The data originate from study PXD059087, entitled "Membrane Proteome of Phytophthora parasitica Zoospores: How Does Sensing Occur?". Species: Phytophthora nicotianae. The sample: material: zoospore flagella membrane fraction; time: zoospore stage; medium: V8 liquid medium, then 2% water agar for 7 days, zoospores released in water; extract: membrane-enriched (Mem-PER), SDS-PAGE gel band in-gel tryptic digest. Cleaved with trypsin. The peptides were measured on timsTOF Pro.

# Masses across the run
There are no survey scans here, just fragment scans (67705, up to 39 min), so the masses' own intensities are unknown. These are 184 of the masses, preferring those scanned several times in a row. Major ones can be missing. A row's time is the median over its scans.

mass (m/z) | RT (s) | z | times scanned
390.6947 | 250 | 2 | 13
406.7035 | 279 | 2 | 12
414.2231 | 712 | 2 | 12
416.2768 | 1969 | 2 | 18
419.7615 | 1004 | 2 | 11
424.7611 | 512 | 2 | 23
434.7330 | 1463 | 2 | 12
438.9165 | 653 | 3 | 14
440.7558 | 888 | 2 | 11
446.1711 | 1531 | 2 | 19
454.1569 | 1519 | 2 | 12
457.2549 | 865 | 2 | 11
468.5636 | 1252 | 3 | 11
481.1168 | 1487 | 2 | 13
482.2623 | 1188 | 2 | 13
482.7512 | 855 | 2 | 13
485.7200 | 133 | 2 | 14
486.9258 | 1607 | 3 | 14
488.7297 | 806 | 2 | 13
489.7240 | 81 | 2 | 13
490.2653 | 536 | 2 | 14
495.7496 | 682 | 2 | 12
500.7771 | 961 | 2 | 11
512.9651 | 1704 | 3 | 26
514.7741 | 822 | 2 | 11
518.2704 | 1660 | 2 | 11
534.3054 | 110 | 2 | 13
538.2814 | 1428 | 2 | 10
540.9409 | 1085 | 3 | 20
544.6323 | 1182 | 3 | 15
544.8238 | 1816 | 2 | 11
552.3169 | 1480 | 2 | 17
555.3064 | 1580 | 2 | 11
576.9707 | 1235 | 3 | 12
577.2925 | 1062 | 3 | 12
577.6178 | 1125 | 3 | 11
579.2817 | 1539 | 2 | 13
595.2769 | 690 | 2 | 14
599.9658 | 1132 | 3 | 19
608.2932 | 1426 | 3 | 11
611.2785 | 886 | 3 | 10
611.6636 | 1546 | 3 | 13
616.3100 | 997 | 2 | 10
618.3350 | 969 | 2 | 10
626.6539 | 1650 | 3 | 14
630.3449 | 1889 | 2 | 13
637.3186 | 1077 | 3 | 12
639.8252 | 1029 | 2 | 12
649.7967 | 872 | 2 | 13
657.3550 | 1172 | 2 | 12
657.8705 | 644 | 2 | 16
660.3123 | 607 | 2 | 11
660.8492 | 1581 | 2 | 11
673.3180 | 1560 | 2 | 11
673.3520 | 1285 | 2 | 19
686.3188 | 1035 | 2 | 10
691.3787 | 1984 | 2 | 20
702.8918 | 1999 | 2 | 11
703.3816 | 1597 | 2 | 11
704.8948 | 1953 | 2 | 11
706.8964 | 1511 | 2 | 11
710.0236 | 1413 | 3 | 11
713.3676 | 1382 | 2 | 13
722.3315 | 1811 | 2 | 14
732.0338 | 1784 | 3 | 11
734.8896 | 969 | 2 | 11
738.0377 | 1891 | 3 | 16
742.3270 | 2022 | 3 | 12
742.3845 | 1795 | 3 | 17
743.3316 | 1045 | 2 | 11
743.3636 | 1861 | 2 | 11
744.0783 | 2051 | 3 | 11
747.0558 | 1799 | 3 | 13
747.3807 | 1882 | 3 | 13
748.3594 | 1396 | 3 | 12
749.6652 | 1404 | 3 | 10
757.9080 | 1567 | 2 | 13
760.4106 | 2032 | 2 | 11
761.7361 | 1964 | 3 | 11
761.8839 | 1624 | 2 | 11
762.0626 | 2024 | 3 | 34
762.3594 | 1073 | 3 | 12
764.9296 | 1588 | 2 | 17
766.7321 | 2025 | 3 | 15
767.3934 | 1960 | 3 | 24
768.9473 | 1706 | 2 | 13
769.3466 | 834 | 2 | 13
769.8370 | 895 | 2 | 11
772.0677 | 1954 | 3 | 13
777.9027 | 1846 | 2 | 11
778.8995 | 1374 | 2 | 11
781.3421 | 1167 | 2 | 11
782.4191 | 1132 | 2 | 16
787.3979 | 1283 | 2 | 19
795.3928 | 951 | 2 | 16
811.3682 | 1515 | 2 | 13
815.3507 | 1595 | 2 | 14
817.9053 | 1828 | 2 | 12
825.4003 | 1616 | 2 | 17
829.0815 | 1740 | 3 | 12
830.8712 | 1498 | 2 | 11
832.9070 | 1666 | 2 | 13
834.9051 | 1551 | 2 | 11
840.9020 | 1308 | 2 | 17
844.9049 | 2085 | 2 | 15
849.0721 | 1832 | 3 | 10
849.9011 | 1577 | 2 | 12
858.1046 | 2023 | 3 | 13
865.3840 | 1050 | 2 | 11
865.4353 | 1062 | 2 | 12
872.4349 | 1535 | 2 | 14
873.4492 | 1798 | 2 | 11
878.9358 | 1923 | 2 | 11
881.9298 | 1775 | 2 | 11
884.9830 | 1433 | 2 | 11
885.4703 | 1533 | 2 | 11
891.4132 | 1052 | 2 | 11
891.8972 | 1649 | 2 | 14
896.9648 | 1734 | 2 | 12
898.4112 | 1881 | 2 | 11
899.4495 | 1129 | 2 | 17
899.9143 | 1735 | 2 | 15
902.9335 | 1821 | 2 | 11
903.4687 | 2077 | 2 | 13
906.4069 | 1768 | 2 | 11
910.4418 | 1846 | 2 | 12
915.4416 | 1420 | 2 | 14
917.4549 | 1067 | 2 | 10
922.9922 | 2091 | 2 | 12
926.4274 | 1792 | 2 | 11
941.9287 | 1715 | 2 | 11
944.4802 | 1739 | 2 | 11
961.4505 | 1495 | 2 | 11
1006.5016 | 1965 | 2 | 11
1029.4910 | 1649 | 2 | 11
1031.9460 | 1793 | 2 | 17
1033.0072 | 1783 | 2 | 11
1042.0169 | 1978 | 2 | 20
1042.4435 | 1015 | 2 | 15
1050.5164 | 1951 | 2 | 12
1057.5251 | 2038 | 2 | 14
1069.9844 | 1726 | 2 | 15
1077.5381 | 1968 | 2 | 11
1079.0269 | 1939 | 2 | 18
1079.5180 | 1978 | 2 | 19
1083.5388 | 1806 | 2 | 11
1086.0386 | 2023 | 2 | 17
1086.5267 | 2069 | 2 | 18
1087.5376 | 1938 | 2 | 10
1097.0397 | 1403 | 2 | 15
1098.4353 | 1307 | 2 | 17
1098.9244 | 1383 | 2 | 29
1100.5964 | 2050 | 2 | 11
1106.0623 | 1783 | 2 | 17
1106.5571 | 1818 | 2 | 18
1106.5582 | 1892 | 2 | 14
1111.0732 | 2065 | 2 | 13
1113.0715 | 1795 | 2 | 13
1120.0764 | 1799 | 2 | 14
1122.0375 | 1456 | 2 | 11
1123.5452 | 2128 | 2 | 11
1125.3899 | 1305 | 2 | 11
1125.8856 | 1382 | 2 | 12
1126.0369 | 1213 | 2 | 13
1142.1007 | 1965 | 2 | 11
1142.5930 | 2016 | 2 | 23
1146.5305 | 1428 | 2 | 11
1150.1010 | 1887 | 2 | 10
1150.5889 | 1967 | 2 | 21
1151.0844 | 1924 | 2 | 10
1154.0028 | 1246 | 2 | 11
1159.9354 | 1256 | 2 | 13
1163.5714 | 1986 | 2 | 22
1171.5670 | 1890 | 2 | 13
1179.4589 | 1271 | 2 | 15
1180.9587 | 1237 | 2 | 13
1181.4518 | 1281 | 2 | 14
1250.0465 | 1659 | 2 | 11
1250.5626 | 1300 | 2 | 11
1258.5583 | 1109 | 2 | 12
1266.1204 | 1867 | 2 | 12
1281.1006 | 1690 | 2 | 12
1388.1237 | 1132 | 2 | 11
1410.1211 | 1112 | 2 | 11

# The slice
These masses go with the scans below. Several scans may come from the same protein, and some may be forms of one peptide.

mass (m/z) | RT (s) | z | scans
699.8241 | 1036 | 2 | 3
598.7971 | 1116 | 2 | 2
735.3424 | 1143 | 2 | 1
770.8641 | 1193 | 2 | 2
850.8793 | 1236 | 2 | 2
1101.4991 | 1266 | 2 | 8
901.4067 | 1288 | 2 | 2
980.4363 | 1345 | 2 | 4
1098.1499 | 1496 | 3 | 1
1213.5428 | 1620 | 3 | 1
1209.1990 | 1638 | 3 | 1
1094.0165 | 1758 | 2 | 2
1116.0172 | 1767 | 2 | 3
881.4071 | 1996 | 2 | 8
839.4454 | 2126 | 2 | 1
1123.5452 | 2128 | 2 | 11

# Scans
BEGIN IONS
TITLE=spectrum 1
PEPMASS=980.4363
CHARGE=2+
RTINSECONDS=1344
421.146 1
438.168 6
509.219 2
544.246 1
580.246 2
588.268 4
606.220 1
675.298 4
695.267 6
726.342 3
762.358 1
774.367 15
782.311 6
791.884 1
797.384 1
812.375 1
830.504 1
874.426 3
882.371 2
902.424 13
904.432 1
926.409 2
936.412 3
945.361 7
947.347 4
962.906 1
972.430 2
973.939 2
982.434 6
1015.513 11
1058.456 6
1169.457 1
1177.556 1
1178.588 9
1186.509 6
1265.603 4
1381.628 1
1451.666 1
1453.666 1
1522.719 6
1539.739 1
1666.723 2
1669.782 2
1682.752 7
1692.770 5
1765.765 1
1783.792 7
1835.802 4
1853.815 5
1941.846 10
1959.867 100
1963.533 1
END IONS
Fragment annotation: y4 438.17; y6 +AA 580.25; y7 +D 695.27; y8 +S 782.31; y9 +Y 945.36; y10 +L 1058.46; y11 +Q 1186.51; b6 588.27; b7 +S 675.30; b8 +V 774.37; b9 +Q 902.42; b10 +L 1015.51; b11 +Y 1178.59; b12 +S 1265.60; b14 +DA 1451.67; b14^2+ 726.34; b15 +A 1522.72; b16 +C[+57.0215] 1682.75; b17 +T 1783.79; b17-H2O 1765.77; b18-NH3 1853.82; a9 874.43; precursor 1959.87
Sequences that fit:
1) KADDSASVQLYSDAAC[+57.0215]TSA, probability 0.99
Source protein: Uncharacterized protein (AM587_10004340, A0A0W8CW84)

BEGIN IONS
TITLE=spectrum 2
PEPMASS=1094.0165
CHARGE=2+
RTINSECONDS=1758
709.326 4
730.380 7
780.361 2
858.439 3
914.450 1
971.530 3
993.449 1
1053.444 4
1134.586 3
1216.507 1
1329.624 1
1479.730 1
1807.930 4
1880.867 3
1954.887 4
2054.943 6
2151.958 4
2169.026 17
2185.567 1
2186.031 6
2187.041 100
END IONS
Fragment annotation: y7 709.33; y8 +A 780.36; y11 +SDA 1053.44; y12 +Y 1216.51; y13 +L 1329.62; b8 730.38; b9 +Q 858.44; b10 +L 971.53; b11 +Y 1134.59; b20 1954.89; b19-NH3 1880.87; precursor 2187.04
Sequences that fit:
1) KADGSATVQLYSDAAC[+57.0215]TSAGTL, probability 0.90
Source protein: a variant or close relative of Uncharacterized protein (AM587_10004340, A0A0W8CW84)

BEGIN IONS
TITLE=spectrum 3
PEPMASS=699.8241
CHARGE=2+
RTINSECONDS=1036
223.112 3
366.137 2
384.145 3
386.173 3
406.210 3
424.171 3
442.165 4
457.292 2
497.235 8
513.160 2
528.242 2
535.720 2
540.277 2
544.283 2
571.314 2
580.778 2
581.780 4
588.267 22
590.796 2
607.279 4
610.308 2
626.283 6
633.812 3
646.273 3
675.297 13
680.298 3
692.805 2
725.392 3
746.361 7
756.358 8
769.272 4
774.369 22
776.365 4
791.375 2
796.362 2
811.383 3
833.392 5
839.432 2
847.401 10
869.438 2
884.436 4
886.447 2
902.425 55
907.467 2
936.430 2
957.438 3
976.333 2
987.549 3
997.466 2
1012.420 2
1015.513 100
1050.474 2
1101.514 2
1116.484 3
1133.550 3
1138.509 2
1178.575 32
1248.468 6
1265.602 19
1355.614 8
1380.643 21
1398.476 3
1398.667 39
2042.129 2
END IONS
Against scan 1, the neutral mass is about 561.22 Da lighter. Shared peaks include that scan's b6, b7, b8, b9, b10, b11 and b12. Shifted by that mass: scan 1's y9 to 384.15 (y3 here), y10 to 497.24 (y4 here).
Fragment annotation: y3 +YSD 384.15; y4 +L 497.24; y7 +SVQ 811.38; b6 588.27; b7 +S 675.30; b8 +V 774.37; b9 +Q 902.43; b10 +L 1015.51; b11 +Y 1178.58; b12 +S 1265.60; y3-H2O 366.14; y5-H2O 607.28; b8-H2O 756.36; b11-H2O^2+ 580.78
Sequences that fit:
1) KADDSASVQLYSD, probability 0.99
Source protein: Uncharacterized protein (AM587_10004340, A0A0W8CW84)

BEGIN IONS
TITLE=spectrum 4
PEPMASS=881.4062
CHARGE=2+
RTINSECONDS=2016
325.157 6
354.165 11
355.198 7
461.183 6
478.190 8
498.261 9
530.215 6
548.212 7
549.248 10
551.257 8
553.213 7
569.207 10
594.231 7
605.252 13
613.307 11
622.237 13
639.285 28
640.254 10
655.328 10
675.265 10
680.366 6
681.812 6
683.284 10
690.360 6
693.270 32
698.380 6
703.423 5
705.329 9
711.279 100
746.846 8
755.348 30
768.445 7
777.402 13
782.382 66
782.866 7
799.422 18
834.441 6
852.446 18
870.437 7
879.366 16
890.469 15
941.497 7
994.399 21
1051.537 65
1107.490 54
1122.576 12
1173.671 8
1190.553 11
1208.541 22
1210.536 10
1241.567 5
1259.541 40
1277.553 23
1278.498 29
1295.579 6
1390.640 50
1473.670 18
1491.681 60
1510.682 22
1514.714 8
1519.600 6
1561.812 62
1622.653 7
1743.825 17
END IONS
Fragment annotation: y3 +TAY 354.17; y6 +TSI 655.33; y10 1051.54; y11 +A 1122.58; b5 569.21; b6 +A 640.25; b7 +A 711.28; b9 +PA 879.37; b10 +D 994.40; b11 +I 1107.49; b12 +T 1208.54; b13 +S 1295.58; b6-H2O 622.24; b7-H2O 693.27; b13-H2O 1277.55; b14-H2O 1390.64; b15-H2O 1491.68; a7 683.28; PADIT internal 498.26
Sequences that fit:
1) YSSAC[+57.0215]AAPADITSITAY, probability 0.99
Source protein: Uncharacterized protein (AM587_10004340, A0A0W8CW84)

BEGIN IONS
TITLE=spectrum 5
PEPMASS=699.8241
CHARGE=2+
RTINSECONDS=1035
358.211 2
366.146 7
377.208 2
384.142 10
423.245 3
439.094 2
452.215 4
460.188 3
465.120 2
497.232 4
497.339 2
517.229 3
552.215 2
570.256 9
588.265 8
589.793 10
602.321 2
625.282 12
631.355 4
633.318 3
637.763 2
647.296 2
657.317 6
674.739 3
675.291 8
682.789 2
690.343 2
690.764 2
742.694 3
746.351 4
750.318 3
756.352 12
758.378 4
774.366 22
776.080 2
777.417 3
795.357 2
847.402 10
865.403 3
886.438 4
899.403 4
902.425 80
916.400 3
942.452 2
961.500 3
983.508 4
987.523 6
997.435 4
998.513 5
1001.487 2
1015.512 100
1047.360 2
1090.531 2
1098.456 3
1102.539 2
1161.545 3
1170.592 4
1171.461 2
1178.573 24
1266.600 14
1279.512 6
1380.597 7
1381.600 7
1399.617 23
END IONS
Same precursor as scan 3 and at about the same time. The peaks in common include scan 3's b6, b7, b8, b9, b10, b11, y3 and y4.
Fragment annotation: y3 +YSD 384.14; y4 +L 497.23; y5 +Q 625.28; b5 517.23; b6 +A 588.27; b7 +S 675.29; b8 +V 774.37; b9 +Q 902.43; b10 +L 1015.51; b11 +Y 1178.57; b11^2+ 589.79; y8-NH3 865.40; b6-H2O 570.26; b8-H2O 756.35; b11-NH3 1161.55
Sequences that fit:
1) KADDSASVQLYSD, probability 0.99
Source protein: Uncharacterized protein (AM587_10004340, A0A0W8CW84)

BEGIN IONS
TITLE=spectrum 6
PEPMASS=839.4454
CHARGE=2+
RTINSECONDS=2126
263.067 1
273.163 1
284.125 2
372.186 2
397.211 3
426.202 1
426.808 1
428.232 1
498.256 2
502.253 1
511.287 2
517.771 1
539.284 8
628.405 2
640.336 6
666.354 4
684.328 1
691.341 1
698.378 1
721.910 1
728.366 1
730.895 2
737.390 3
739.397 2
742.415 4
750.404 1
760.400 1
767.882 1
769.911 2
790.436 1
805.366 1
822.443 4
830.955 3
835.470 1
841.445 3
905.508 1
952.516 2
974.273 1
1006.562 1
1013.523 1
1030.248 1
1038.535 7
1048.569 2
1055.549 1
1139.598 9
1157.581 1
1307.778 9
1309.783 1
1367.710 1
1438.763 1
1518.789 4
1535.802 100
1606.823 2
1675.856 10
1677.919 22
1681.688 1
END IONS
Fragment annotation: y6 666.35; y7 +A 737.39; y10 +SIT 1038.54; y11 +T 1139.60; y13 +DI 1367.71; y14 +A 1438.76; y15 +P 1535.80; y16 +A 1606.82; b5 426.20; b6 +I 539.28; b7 +T 640.34; y4-H2O 372.19; y15-NH3 1518.79; b9-H2O 822.44; b12-H2O 1157.58; a6 511.29; PAD internal 284.13; PADI internal 397.21; PADIT internal 498.26
Sequences that fit:
1) AAPADITSITAYLADGK, probability 0.99
Source protein: Uncharacterized protein (AM587_10004340, A0A0W8CW84)

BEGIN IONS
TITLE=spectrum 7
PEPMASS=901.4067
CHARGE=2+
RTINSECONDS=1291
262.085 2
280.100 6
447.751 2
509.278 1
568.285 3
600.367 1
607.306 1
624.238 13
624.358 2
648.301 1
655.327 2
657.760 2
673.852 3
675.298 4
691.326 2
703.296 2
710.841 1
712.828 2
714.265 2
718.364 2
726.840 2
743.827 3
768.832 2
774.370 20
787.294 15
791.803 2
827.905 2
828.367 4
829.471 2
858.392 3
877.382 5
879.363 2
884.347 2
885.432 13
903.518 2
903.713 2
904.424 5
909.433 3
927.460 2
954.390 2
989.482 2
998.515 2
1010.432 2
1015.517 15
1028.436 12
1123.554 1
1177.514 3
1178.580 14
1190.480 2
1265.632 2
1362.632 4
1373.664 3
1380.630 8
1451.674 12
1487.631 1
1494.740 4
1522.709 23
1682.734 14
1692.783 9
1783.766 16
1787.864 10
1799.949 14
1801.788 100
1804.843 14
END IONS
Against scan 1, the neutral mass is about 158.06 Da lighter. The peaks in common include that scan's b7, b8, b10, b11, b14, b15 and b16. Moved by the same mass: scan 1's y8 to 624.24 (y6 here), y9 to 787.29 (y7 here), y11 to 1028.44 (y9 here).
Fragment annotation: y2 +C[+57.0215]T 280.10; y6 624.24; y7 +Y 787.29; y9 +QL 1028.44; y14 1487.63; b7 675.30; b8 +V 774.37; b10 +QL 1015.52; b11 +Y 1178.58; b12 +S 1265.63; b13 +D 1380.63; b14 +A 1451.67; b15 +A 1522.71; b16 +C[+57.0215] 1682.73; y2-H2O 262.09; y9-H2O 1010.43; b13-H2O 1362.63
Sequences that fit:
1) KADDSASVQLYSDAAC[+57.0215]T, probability 0.99
Source protein: Uncharacterized protein (AM587_10004340, A0A0W8CW84)

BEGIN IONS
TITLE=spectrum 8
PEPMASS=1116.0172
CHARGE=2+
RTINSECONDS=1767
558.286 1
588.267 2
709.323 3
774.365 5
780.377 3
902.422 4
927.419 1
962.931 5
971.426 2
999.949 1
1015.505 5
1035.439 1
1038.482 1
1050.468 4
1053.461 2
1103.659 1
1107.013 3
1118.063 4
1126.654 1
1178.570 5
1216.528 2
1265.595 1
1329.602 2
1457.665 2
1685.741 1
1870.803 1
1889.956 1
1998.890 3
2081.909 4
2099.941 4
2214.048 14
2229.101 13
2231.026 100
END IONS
Compared with scan 1, this peptide measures about 271.16 Da heavier. Recurring here: scan 1's b6, b8, b9, b10, b11 and b12. Shifted by that mass: that scan's y4 to 709.32 (y7 here), y8 to 1053.46 (y11 here), y9 to 1216.53 (y12 here), y10 to 1329.60 (y13 here), y11 to 1457.67 (y14 here).
Fragment annotation: y7 709.32; y11 1053.46; y12 +Y 1216.53; y13 +L 1329.60; y14 +Q 1457.67; b6 588.27; b8 +SV 774.37; b9 +Q 902.42; b10 +L 1015.51; b11 +Y 1178.57; b12 +S 1265.60; b18 1870.80; b19^2+ +A 971.43; b20 +G 1998.89; b20^2+ 999.95; b21 +T 2099.94; b21^2+ 1050.47; y11-H2O 1035.44; b19-NH3^2+ 962.93; b21-H2O 2081.91; precursor-H2O^2+ 1107.01; precursor 2231.03
Sequences that fit:
1) KADDSASVQLYSDAAC[+57.0215]TSAGTL, probability 0.99
Source protein: Uncharacterized protein (AM587_10004340, A0A0W8CW84)

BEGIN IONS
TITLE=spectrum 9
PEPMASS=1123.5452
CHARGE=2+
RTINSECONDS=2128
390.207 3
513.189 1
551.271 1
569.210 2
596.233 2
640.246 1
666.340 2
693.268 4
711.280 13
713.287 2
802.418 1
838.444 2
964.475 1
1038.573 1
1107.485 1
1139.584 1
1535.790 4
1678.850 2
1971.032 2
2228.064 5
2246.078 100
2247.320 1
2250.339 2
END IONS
Against scan 4, the neutral mass is about 484.28 Da heavier. Shared peaks include that scan's b5, b6, b7 and b11. Moved by the same mass: that scan's y3 to 838.44 (y8 here), y6 to 1139.58 (y11 here), y10 to 1535.79 (y15 here).
Fragment annotation: y4 390.21; y6 +YL 666.34; y8 +TA 838.44; y10 +SI 1038.57; y11 +T 1139.58; y15 1535.79; b5 569.21; b6 +A 640.25; b7 +A 711.28; b11 1107.49; b7-H2O 693.27; precursor 2246.08
Sequences that fit:
1) YSSAC[+57.0215]AAPADITSITAYLADGK, probability 0.90
Source protein: Uncharacterized protein (AM587_10004340, A0A0W8CW84)

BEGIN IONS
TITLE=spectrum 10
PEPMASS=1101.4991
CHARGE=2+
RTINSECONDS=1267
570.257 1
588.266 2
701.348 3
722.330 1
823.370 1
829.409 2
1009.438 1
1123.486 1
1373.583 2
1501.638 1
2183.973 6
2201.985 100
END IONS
Fragment annotation: y7 722.33; y8 +T 823.37; y10 +DA 1009.44; y11 +N 1123.49; y13 +SY 1373.58; y14 +Q 1501.64; b7 588.27; b8 +I 701.35; b9 +Q 829.41; b7-H2O 570.26; precursor 2201.99
Sequences that fit:
1) SADGSAVIQSYNDATC[+57.0215]GTAGTR, probability 0.90
Source protein: a variant or close relative of Uncharacterized protein (AM587_10004340, A0A0W8CW84)

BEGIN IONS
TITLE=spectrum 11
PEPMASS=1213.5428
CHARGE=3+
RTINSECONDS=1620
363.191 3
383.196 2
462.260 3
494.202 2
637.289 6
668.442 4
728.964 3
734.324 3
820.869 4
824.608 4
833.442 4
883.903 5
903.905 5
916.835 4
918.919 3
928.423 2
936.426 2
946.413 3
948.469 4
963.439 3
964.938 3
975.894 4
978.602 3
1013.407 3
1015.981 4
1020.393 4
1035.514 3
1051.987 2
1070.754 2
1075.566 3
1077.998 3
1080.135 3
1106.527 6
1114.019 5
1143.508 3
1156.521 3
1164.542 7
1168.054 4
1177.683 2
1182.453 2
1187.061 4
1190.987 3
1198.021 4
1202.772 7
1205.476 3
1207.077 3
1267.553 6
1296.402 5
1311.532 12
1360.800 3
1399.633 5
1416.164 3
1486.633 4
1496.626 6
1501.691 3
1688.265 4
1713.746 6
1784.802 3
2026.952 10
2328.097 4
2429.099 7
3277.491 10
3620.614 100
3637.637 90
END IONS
Fragment annotation: y3 +DTK 363.19; y4 +V 462.26; y8 833.44; y9 +D 948.47; y10 +S 1035.51; y11 +A 1106.53; y14^2+ +NSC[+57.0215] 734.32; y19^2+ 963.44; y20 +T 2026.95; y22^2+ +TV 1114.02; y23 +T 2328.10; y23^2+ 1164.54; y30^2+ 1501.69; b6 637.29; b13 1311.53; b17 1713.75; b18 +A 1784.80; y18-H2O^2+ 918.92
Sequences that fit:
1) TYTDGVC[+71.0371]GSGEAVTTVTASQTANSC[+57.0215]ASDSNGIVDTK, probability 0.35
Source protein: a variant or close relative of Uncharacterized protein (AM587_10004340, A0A0W8CW84), if the peptide is right

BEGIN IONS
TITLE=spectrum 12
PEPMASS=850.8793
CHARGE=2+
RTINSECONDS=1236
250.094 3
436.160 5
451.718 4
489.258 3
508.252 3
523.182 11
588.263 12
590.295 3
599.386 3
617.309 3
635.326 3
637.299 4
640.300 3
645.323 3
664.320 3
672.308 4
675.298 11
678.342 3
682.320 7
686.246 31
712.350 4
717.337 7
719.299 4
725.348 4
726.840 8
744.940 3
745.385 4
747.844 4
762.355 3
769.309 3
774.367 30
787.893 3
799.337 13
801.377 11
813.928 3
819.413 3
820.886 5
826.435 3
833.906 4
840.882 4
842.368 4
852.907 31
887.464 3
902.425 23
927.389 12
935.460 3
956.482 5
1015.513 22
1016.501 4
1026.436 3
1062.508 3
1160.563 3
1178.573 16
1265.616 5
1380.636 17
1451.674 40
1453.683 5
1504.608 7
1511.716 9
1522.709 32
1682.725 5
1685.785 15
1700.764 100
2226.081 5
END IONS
Relative to scan 7, this peptide measures about 101.05 Da lighter. Recurring here: that scan's b7, b8, b10, b11, b12, b13, b14 and b15. Moved by the same mass: scan 7's y6 to 523.18 (y5 here), y7 to 686.25 (y6 here), y9 to 927.39 (y8 here).
Fragment annotation: y5 523.18; y6 +Y 686.25; y7 +L 799.34; y8 +Q 927.39; b6 588.26; b7 +S 675.30; b8 +V 774.37; b9 +Q 902.43; b9^2+ 451.72; b10 +L 1015.51; b10^2+ 508.25; b11 +Y 1178.57; b12 +S 1265.62; b13 +D 1380.64; b14 +A 1451.67; b15 +A 1522.71; b11-H2O 1160.56; b14-H2O^2+ 717.34; precursor-NH3^2+ 842.37
Sequences that fit:
1) KADDSASVQLYSDAAC[+57.0215], probability 0.99
Source protein: Uncharacterized protein (AM587_10004340, A0A0W8CW84)

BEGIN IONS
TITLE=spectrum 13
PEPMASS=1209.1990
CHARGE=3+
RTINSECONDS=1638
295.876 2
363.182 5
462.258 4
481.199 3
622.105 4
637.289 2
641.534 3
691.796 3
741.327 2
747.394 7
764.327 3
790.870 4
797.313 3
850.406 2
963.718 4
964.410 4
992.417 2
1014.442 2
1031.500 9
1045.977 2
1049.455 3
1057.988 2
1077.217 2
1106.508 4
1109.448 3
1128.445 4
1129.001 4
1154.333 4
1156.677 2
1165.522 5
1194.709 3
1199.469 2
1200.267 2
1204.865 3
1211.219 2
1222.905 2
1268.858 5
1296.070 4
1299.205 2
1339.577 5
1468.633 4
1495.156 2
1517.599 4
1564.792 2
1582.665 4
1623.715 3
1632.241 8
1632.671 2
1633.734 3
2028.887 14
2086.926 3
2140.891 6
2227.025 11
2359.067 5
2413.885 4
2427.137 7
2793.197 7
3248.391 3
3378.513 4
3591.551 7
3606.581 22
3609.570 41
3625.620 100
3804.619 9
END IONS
Fragment annotation: y3 +DTK 363.18; y4 +V 462.26; y7 +N[+0.9840]GI 747.39; y14 1468.63; y20^2+ 1014.44; y30^2+ 1495.16; b4 481.20; b6 +GV 637.29; b7 +C[+57.0215] 797.31; b21 2086.93; b24 +ANS 2359.07; b22-NH3 2140.89
Sequences that fit:
1) TYTDGVC[+57.0215]GSGEAVTTVTASQTANSC[+57.0215]ASDSN[+0.9840]GIVDTK, probability 0.80
Source protein: a variant or close relative of Uncharacterized protein (AM587_10004340, A0A0W8CW84), if the peptide is right

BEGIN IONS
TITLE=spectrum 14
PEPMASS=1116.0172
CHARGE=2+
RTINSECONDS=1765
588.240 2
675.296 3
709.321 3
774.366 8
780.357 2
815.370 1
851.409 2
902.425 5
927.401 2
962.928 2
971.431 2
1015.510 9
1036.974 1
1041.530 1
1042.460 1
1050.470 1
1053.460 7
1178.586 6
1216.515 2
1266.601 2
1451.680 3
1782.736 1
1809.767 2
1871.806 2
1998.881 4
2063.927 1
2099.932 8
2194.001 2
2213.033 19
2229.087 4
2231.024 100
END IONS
The same precursor as scan 8 and at about the same time. Recurring here: that scan's b11, b19^2+, b20, b21, b21^2+, y7, y11 and y12.
Fragment annotation: y7 709.32; y8 +A 780.36; y11 +SDA 1053.46; y12 +Y 1216.52; b7 675.30; b8 +V 774.37; b9 +Q 902.43; b10 +L 1015.51; b11 +Y 1178.59; b14 +SDA 1451.68; b19^2+ 971.43; b20 +G 1998.88; b21 +T 2099.93; b21^2+ 1050.47; b18-NH3^2+ 927.40; b19-NH3^2+ 962.93; precursor 2231.02
Sequences that fit:
1) KADDSASVQLYSDAAC[+57.0215]TSAGTL, probability 0.99
Source protein: Uncharacterized protein (AM587_10004340, A0A0W8CW84)

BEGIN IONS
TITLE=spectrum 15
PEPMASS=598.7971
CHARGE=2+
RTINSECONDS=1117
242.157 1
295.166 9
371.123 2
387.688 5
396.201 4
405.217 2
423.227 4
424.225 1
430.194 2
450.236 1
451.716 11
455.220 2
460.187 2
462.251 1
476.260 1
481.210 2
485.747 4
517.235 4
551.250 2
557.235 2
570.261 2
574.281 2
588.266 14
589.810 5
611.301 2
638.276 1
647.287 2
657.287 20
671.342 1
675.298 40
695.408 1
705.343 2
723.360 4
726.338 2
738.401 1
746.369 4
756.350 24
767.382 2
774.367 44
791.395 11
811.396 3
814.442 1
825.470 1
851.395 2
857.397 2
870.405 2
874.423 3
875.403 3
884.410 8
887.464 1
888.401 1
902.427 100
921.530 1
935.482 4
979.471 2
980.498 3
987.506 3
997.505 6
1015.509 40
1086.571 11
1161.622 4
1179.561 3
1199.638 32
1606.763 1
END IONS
Against scan 3, this peptide measures about 202.05 Da lighter. The peaks in common include scan 3's b6, b7, b8, b9 and b10.
Fragment annotation: y2 +LY 295.17; y3 +Q 423.23; b4 430.19; b5 +S 517.24; b6 +A 588.27; b7 +S 675.30; b8 +V 774.37; b8^2+ 387.69; b9 +Q 902.43; b9^2+ 451.72; b10 +L 1015.51; y3-H2O 405.22; b6-H2O 570.26; b7-H2O 657.29; b8-H2O 756.35; b9-H2O 884.41; b10-H2O 997.51; a8 746.37
Sequences that fit:
1) KADDSASVQLY, probability 0.99
Source protein: Uncharacterized protein (AM587_10004340, A0A0W8CW84)

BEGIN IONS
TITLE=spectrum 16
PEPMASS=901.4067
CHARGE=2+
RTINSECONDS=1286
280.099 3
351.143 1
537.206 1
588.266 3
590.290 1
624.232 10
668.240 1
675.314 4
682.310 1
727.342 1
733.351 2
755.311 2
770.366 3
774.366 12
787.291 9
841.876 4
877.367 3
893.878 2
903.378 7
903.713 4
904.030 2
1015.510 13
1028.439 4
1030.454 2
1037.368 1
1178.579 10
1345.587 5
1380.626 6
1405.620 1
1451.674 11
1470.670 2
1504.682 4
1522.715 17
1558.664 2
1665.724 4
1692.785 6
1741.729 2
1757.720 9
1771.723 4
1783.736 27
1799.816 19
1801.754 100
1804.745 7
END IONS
Same precursor as scan 7 and at about the same time. Shared peaks include scan 7's b11, b13, b14, b15, y2, y6, y7 and y9.
Fragment annotation: y2 +C[+57.0215]T 280.10; y5 +DAA 537.21; y6 +S 624.23; y7 +Y 787.29; y9 +QL 1028.44; b6 588.27; b8 +SV 774.37; b10 +QL 1015.51; b11 +Y 1178.58; b13 +SD 1380.63; b14 +A 1451.67; b15 +A 1522.72; b16^2+ +C[+57.0215] 841.88; b13-NH3^2+ 682.31; b15-H2O 1504.68; b16-NH3 1665.72
Sequences that fit:
1) KADDSASVQLYSDAAC[+57.0215]T, probability 0.99
Source protein: Uncharacterized protein (AM587_10004340, A0A0W8CW84)

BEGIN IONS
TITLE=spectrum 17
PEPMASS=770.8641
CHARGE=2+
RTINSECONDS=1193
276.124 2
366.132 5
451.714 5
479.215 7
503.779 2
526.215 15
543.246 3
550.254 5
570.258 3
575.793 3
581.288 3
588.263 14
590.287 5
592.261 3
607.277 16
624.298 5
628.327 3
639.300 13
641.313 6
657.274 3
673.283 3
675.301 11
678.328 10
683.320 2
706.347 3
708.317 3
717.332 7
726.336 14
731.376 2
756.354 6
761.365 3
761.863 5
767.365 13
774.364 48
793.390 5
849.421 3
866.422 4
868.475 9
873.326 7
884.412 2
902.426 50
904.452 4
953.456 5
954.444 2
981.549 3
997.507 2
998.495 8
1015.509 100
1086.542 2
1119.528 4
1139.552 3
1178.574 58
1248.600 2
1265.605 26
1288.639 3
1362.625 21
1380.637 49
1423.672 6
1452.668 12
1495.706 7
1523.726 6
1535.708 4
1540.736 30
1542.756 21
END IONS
Relative to scan 3, the neutral mass is about 142.08 Da heavier. Shared peaks include that scan's b6, b7, b8, b9, b10, b11 and b12. Shifted by that mass: scan 3's y3 to 526.22 (y5 here), y4 to 639.30 (y6 here), y7 to 953.46 (y9 here).
Fragment annotation: y3 +DAA 276.12; y5 +YS 526.22; y6 +L 639.30; y7 +Q 767.37; y8 +V 866.42; y9 +S 953.46; b6 588.26; b7 +S 675.30; b8 +V 774.36; b9 +Q 902.43; b9^2+ 451.71; b10 +L 1015.51; b11 +Y 1178.57; b12 +S 1265.61; b13 +D 1380.64; b14^2+ +A 726.34; b6-H2O 570.26; b7-H2O 657.27; b8-H2O 756.35; b9-H2O 884.41; b10-H2O 997.51; b10-NH3 998.50; b12-H2O^2+ 624.30; b13-H2O 1362.63; b14-H2O^2+ 717.33; precursor-H2O^2+ 761.86; YSD internal 366.13; LYSD internal 479.22
Sequences that fit:
1) KADDSASVQLYSDAA, probability 0.99
Source protein: Uncharacterized protein (AM587_10004340, A0A0W8CW84)

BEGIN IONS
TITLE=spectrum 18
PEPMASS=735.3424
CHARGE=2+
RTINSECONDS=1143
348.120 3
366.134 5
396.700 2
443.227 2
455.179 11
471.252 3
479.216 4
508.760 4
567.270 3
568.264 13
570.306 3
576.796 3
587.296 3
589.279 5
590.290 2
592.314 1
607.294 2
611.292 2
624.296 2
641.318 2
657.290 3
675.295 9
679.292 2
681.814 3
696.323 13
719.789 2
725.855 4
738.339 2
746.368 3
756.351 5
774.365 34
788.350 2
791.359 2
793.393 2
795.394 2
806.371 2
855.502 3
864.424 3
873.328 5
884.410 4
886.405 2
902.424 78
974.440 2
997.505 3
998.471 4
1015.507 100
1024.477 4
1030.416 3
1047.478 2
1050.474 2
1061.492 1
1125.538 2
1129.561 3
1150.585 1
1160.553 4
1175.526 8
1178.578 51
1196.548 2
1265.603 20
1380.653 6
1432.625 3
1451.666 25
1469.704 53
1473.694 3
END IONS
Compared with scan 3, this peptide measures about 71.04 Da heavier. The peaks in common include scan 3's b7, b8, b9, b10, b11 and b12. Moved by the same mass: scan 3's y3 to 455.18 (y4 here), y4 to 568.26 (y5 here).
Fragment annotation: y4 455.18; y5 +L 568.26; y6 +Q 696.32; y7 +V 795.39; b7 675.30; b8 +V 774.37; b9 +Q 902.42; b10 +L 1015.51; b11 +Y 1178.58; b12 +S 1265.60; y6-NH3 679.29; y8-H2O 864.42; b7-H2O 657.29; b8-H2O 756.35; b9-H2O 884.41; b10-H2O 997.51; b10-NH3 998.47; b11-H2O 1160.55; b12-H2O^2+ 624.30; b13-H2O^2+ 681.81; a8 746.37; a11 1150.59; YSD-H2O internal 348.12; YSD internal 366.13; LYSD internal 479.22
Sequences that fit:
1) KADDSASVQLYSDA, probability 0.99
Source protein: Uncharacterized protein (AM587_10004340, A0A0W8CW84)

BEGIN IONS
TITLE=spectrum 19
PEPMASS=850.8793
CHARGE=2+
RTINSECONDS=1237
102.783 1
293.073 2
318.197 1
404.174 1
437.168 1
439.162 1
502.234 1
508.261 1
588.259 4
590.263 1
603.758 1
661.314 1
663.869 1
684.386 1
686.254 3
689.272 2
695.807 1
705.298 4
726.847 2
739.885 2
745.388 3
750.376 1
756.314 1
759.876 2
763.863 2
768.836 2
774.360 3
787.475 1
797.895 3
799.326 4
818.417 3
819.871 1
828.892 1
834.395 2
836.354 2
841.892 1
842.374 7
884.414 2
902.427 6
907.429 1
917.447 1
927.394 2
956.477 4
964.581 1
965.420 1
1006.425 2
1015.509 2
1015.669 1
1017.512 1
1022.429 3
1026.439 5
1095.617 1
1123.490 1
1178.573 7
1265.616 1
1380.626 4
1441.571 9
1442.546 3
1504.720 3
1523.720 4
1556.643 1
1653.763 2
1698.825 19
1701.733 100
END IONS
The same precursor as scan 12 and at about the same time. Shared peaks include that scan's b10, b10^2+, b11, b12, b13, y6, y7 and y8.
Fragment annotation: y6 686.25; y7 +L 799.33; y8 +Q 927.39; y9 +V 1026.44; b6 588.26; b8 +SV 774.36; b9 +Q 902.43; b10 +L 1015.51; b10^2+ 508.26; b11 +Y 1178.57; b12 +S 1265.62; b13 +D 1380.63; b9-H2O 884.41; b15-H2O 1504.72; precursor-NH3^2+ 842.37; YSDA internal 437.17
Sequences that fit:
1) KADDSASVQLYSDAAC[+57.0215], probability 0.99
Source protein: Uncharacterized protein (AM587_10004340, A0A0W8CW84)

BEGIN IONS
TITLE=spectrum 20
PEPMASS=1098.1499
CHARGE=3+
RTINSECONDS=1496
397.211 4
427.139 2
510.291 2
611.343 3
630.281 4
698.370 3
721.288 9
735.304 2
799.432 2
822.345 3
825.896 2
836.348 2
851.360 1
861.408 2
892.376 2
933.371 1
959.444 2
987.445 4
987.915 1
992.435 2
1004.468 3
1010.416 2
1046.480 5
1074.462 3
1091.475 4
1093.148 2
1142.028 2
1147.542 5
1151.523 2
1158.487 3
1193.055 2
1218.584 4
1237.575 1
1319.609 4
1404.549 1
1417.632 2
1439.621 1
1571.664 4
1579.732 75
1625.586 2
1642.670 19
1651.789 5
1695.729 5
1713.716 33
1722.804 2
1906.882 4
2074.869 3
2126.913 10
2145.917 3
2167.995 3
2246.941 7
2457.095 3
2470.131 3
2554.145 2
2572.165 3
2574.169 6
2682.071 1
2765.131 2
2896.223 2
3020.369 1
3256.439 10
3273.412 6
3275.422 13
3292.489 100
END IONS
Fragment annotation: y3 +SYK 397.21; y4 +L 510.29; y5 +T 611.34; y6 +S 698.37; y7 +T 799.43; y8 +C[+57.0215] 959.44; y9 +S 1046.48; y10 +T 1147.54; y11 +A 1218.58; y12 +T 1319.61; y14 +PY 1579.73; y15^2+ +A 825.90; y16^2+ +A 861.41; y18 +GQ 1906.88; y19^2+ +T 1004.47; y20 +C[+57.0215] 2168.00; y23 +STT 2457.10; b7 735.30; b8 +T 836.35; b16 1642.67; b17 +A 1713.72; b20 +PYT 2074.87; b21 +A 2145.92; b22 +T 2246.94; b26 2682.07; b28 +TL 2896.22; b27-H2O 2765.13
Sequences that fit:
1) SDASTC[+71.0371]VTSTTC[+57.0215]TGQAAPYTATSC[+57.0215]TSTLSYK, probability 0.65
Source protein: a variant or close relative of Uncharacterized protein (AM587_10004340, A0A0W8CW84), if the peptide is right

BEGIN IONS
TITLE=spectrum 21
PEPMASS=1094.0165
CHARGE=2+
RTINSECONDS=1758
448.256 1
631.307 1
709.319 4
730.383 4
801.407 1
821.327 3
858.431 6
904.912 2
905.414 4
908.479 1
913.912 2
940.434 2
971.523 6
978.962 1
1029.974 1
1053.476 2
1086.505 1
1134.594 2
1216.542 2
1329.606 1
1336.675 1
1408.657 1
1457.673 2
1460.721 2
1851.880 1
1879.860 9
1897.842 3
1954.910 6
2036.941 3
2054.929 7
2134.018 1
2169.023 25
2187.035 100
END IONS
The same precursor as scan 2 and at about the same time. Shared peaks include that scan's b8, b9, b10, b11, b20, y7 and y13.
Fragment annotation: y7 709.32; y11 1053.48; y12 +Y 1216.54; y13 +L 1329.61; y14 +Q 1457.67; b7 631.31; b8 +V 730.38; b9 +Q 858.43; b10 +L 971.52; b11 +Y 1134.59; b18^2+ 913.91; b19 +A 1897.84; b20 +G 1954.91; b15-H2O 1460.72; b18-H2O^2+ 904.91; b18-NH3^2+ 905.41; b19-H2O 1879.86; b19-H2O^2+ 940.43; precursor 2187.04
Sequences that fit:
1) KADGSATVQLYSDAAC[+57.0215]TSAGTL, probability 0.90
Source protein: a variant or close relative of Uncharacterized protein (AM587_10004340, A0A0W8CW84)

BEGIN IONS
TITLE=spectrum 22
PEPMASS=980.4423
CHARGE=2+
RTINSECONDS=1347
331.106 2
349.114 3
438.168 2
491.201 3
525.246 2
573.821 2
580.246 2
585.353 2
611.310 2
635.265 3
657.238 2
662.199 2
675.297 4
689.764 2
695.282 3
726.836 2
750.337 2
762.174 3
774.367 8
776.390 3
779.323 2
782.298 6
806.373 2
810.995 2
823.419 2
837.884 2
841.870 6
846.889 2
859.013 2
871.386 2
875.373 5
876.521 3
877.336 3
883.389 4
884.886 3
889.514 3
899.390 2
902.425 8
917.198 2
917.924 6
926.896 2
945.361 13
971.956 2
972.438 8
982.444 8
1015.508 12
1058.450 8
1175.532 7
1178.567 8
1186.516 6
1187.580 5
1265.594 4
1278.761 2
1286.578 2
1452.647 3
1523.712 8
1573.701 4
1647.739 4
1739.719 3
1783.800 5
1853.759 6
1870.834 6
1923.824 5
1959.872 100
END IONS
Same precursor as scan 1 and at about the same time. The peaks in common include that scan's b12, b17, y4, y6, y8, y9, y10 and y11.
Fragment annotation: y4 438.17; y6 +AA 580.25; y8 +SD 782.30; y9 +Y 945.36; y10 +L 1058.45; y11 +Q 1186.52; b7 675.30; b8 +V 774.37; b9 +Q 902.43; b10 +L 1015.51; b11 +Y 1178.57; b12 +S 1265.59; b16^2+ 841.87; b17 +T 1783.80; b18 +S 1870.83; y5-H2O 491.20; b17-H2O^2+ 883.39; b18-NH3 1853.76; b18-H2O^2+ 926.90; precursor 1959.87
Sequences that fit:
1) KADDSASVQLYSDAAC[+57.0215]TSA, probability 0.99
Source protein: Uncharacterized protein (AM587_10004340, A0A0W8CW84)

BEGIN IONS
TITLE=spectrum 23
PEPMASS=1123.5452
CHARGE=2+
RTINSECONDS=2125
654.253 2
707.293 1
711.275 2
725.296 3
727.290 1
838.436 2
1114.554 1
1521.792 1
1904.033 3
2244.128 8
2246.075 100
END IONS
Fragment annotation: y8 838.44; b7 711.28; precursor 2246.08
Sequences that fit:
1) YSSAC[+57.0215]AAPADITSITAYLADGK, probability 0.60
Source protein: Uncharacterized protein (AM587_10004340, A0A0W8CW84), if the peptide is right

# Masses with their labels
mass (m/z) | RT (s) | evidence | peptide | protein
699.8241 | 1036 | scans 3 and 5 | KADDSASVQLYSD | Uncharacterized protein (A0A0W8CW84)
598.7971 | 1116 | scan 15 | KADDSASVQLY | Uncharacterized protein (A0A0W8CW84)
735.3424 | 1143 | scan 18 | KADDSASVQLYSDA | Uncharacterized protein (A0A0W8CW84)
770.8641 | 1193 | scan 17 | KADDSASVQLYSDAA | Uncharacterized protein (A0A0W8CW84)
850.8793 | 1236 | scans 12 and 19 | KADDSASVQLYSDAAC[+57.0215] | Uncharacterized protein (A0A0W8CW84)
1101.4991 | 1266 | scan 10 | SADGSAVIQSYNDATC[+57.0215]GTAGTR | a variant or close relative of Uncharacterized protein (A0A0W8CW84)
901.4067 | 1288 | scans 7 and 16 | KADDSASVQLYSDAAC[+57.0215]T | Uncharacterized protein (A0A0W8CW84)
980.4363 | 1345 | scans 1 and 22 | KADDSASVQLYSDAAC[+57.0215]TSA | Uncharacterized protein (A0A0W8CW84)
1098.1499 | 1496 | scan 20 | SDASTC[+71.0371]VTSTTC[+57.0215]TGQAAPYTATSC[+57.0215]TSTLSYK (uncertain) | a variant or close relative of Uncharacterized protein (A0A0W8CW84), if the peptide is right
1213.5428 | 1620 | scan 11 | TYTDGVC[+71.0371]GSGEAVTTVTASQTANSC[+57.0215]ASDSNGIVDTK (only a guess) | a variant or close relative of Uncharacterized protein (A0A0W8CW84), if the peptide is right
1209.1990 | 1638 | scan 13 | TYTDGVC[+57.0215]GSGEAVTTVTASQTANSC[+57.0215]ASDSN[+0.9840]GIVDTK (uncertain) | a variant or close relative of Uncharacterized protein (A0A0W8CW84), if the peptide is right
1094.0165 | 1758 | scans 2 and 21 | KADGSATVQLYSDAAC[+57.0215]TSAGTL | a variant or close relative of Uncharacterized protein (A0A0W8CW84)
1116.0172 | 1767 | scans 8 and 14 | KADDSASVQLYSDAAC[+57.0215]TSAGTL | Uncharacterized protein (A0A0W8CW84)
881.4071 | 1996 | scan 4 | YSSAC[+57.0215]AAPADITSITAY | Uncharacterized protein (A0A0W8CW84)
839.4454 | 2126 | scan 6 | AAPADITSITAYLADGK | Uncharacterized protein (A0A0W8CW84)
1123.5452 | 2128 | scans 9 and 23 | YSSAC[+57.0215]AAPADITSITAYLADGK | Uncharacterized protein (A0A0W8CW84)

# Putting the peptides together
- Scans 1, 2, 3, 4, 5, 6, 7, 8, 9, 10, 12, 14, 15, 16, 17, 18, 19, 21 and 22: 13 peptides of Uncharacterized protein (AM587_10004340, A0A0W8CW84) or of its close relatives. Scans 11, 13, 20 and 23 may belong here too.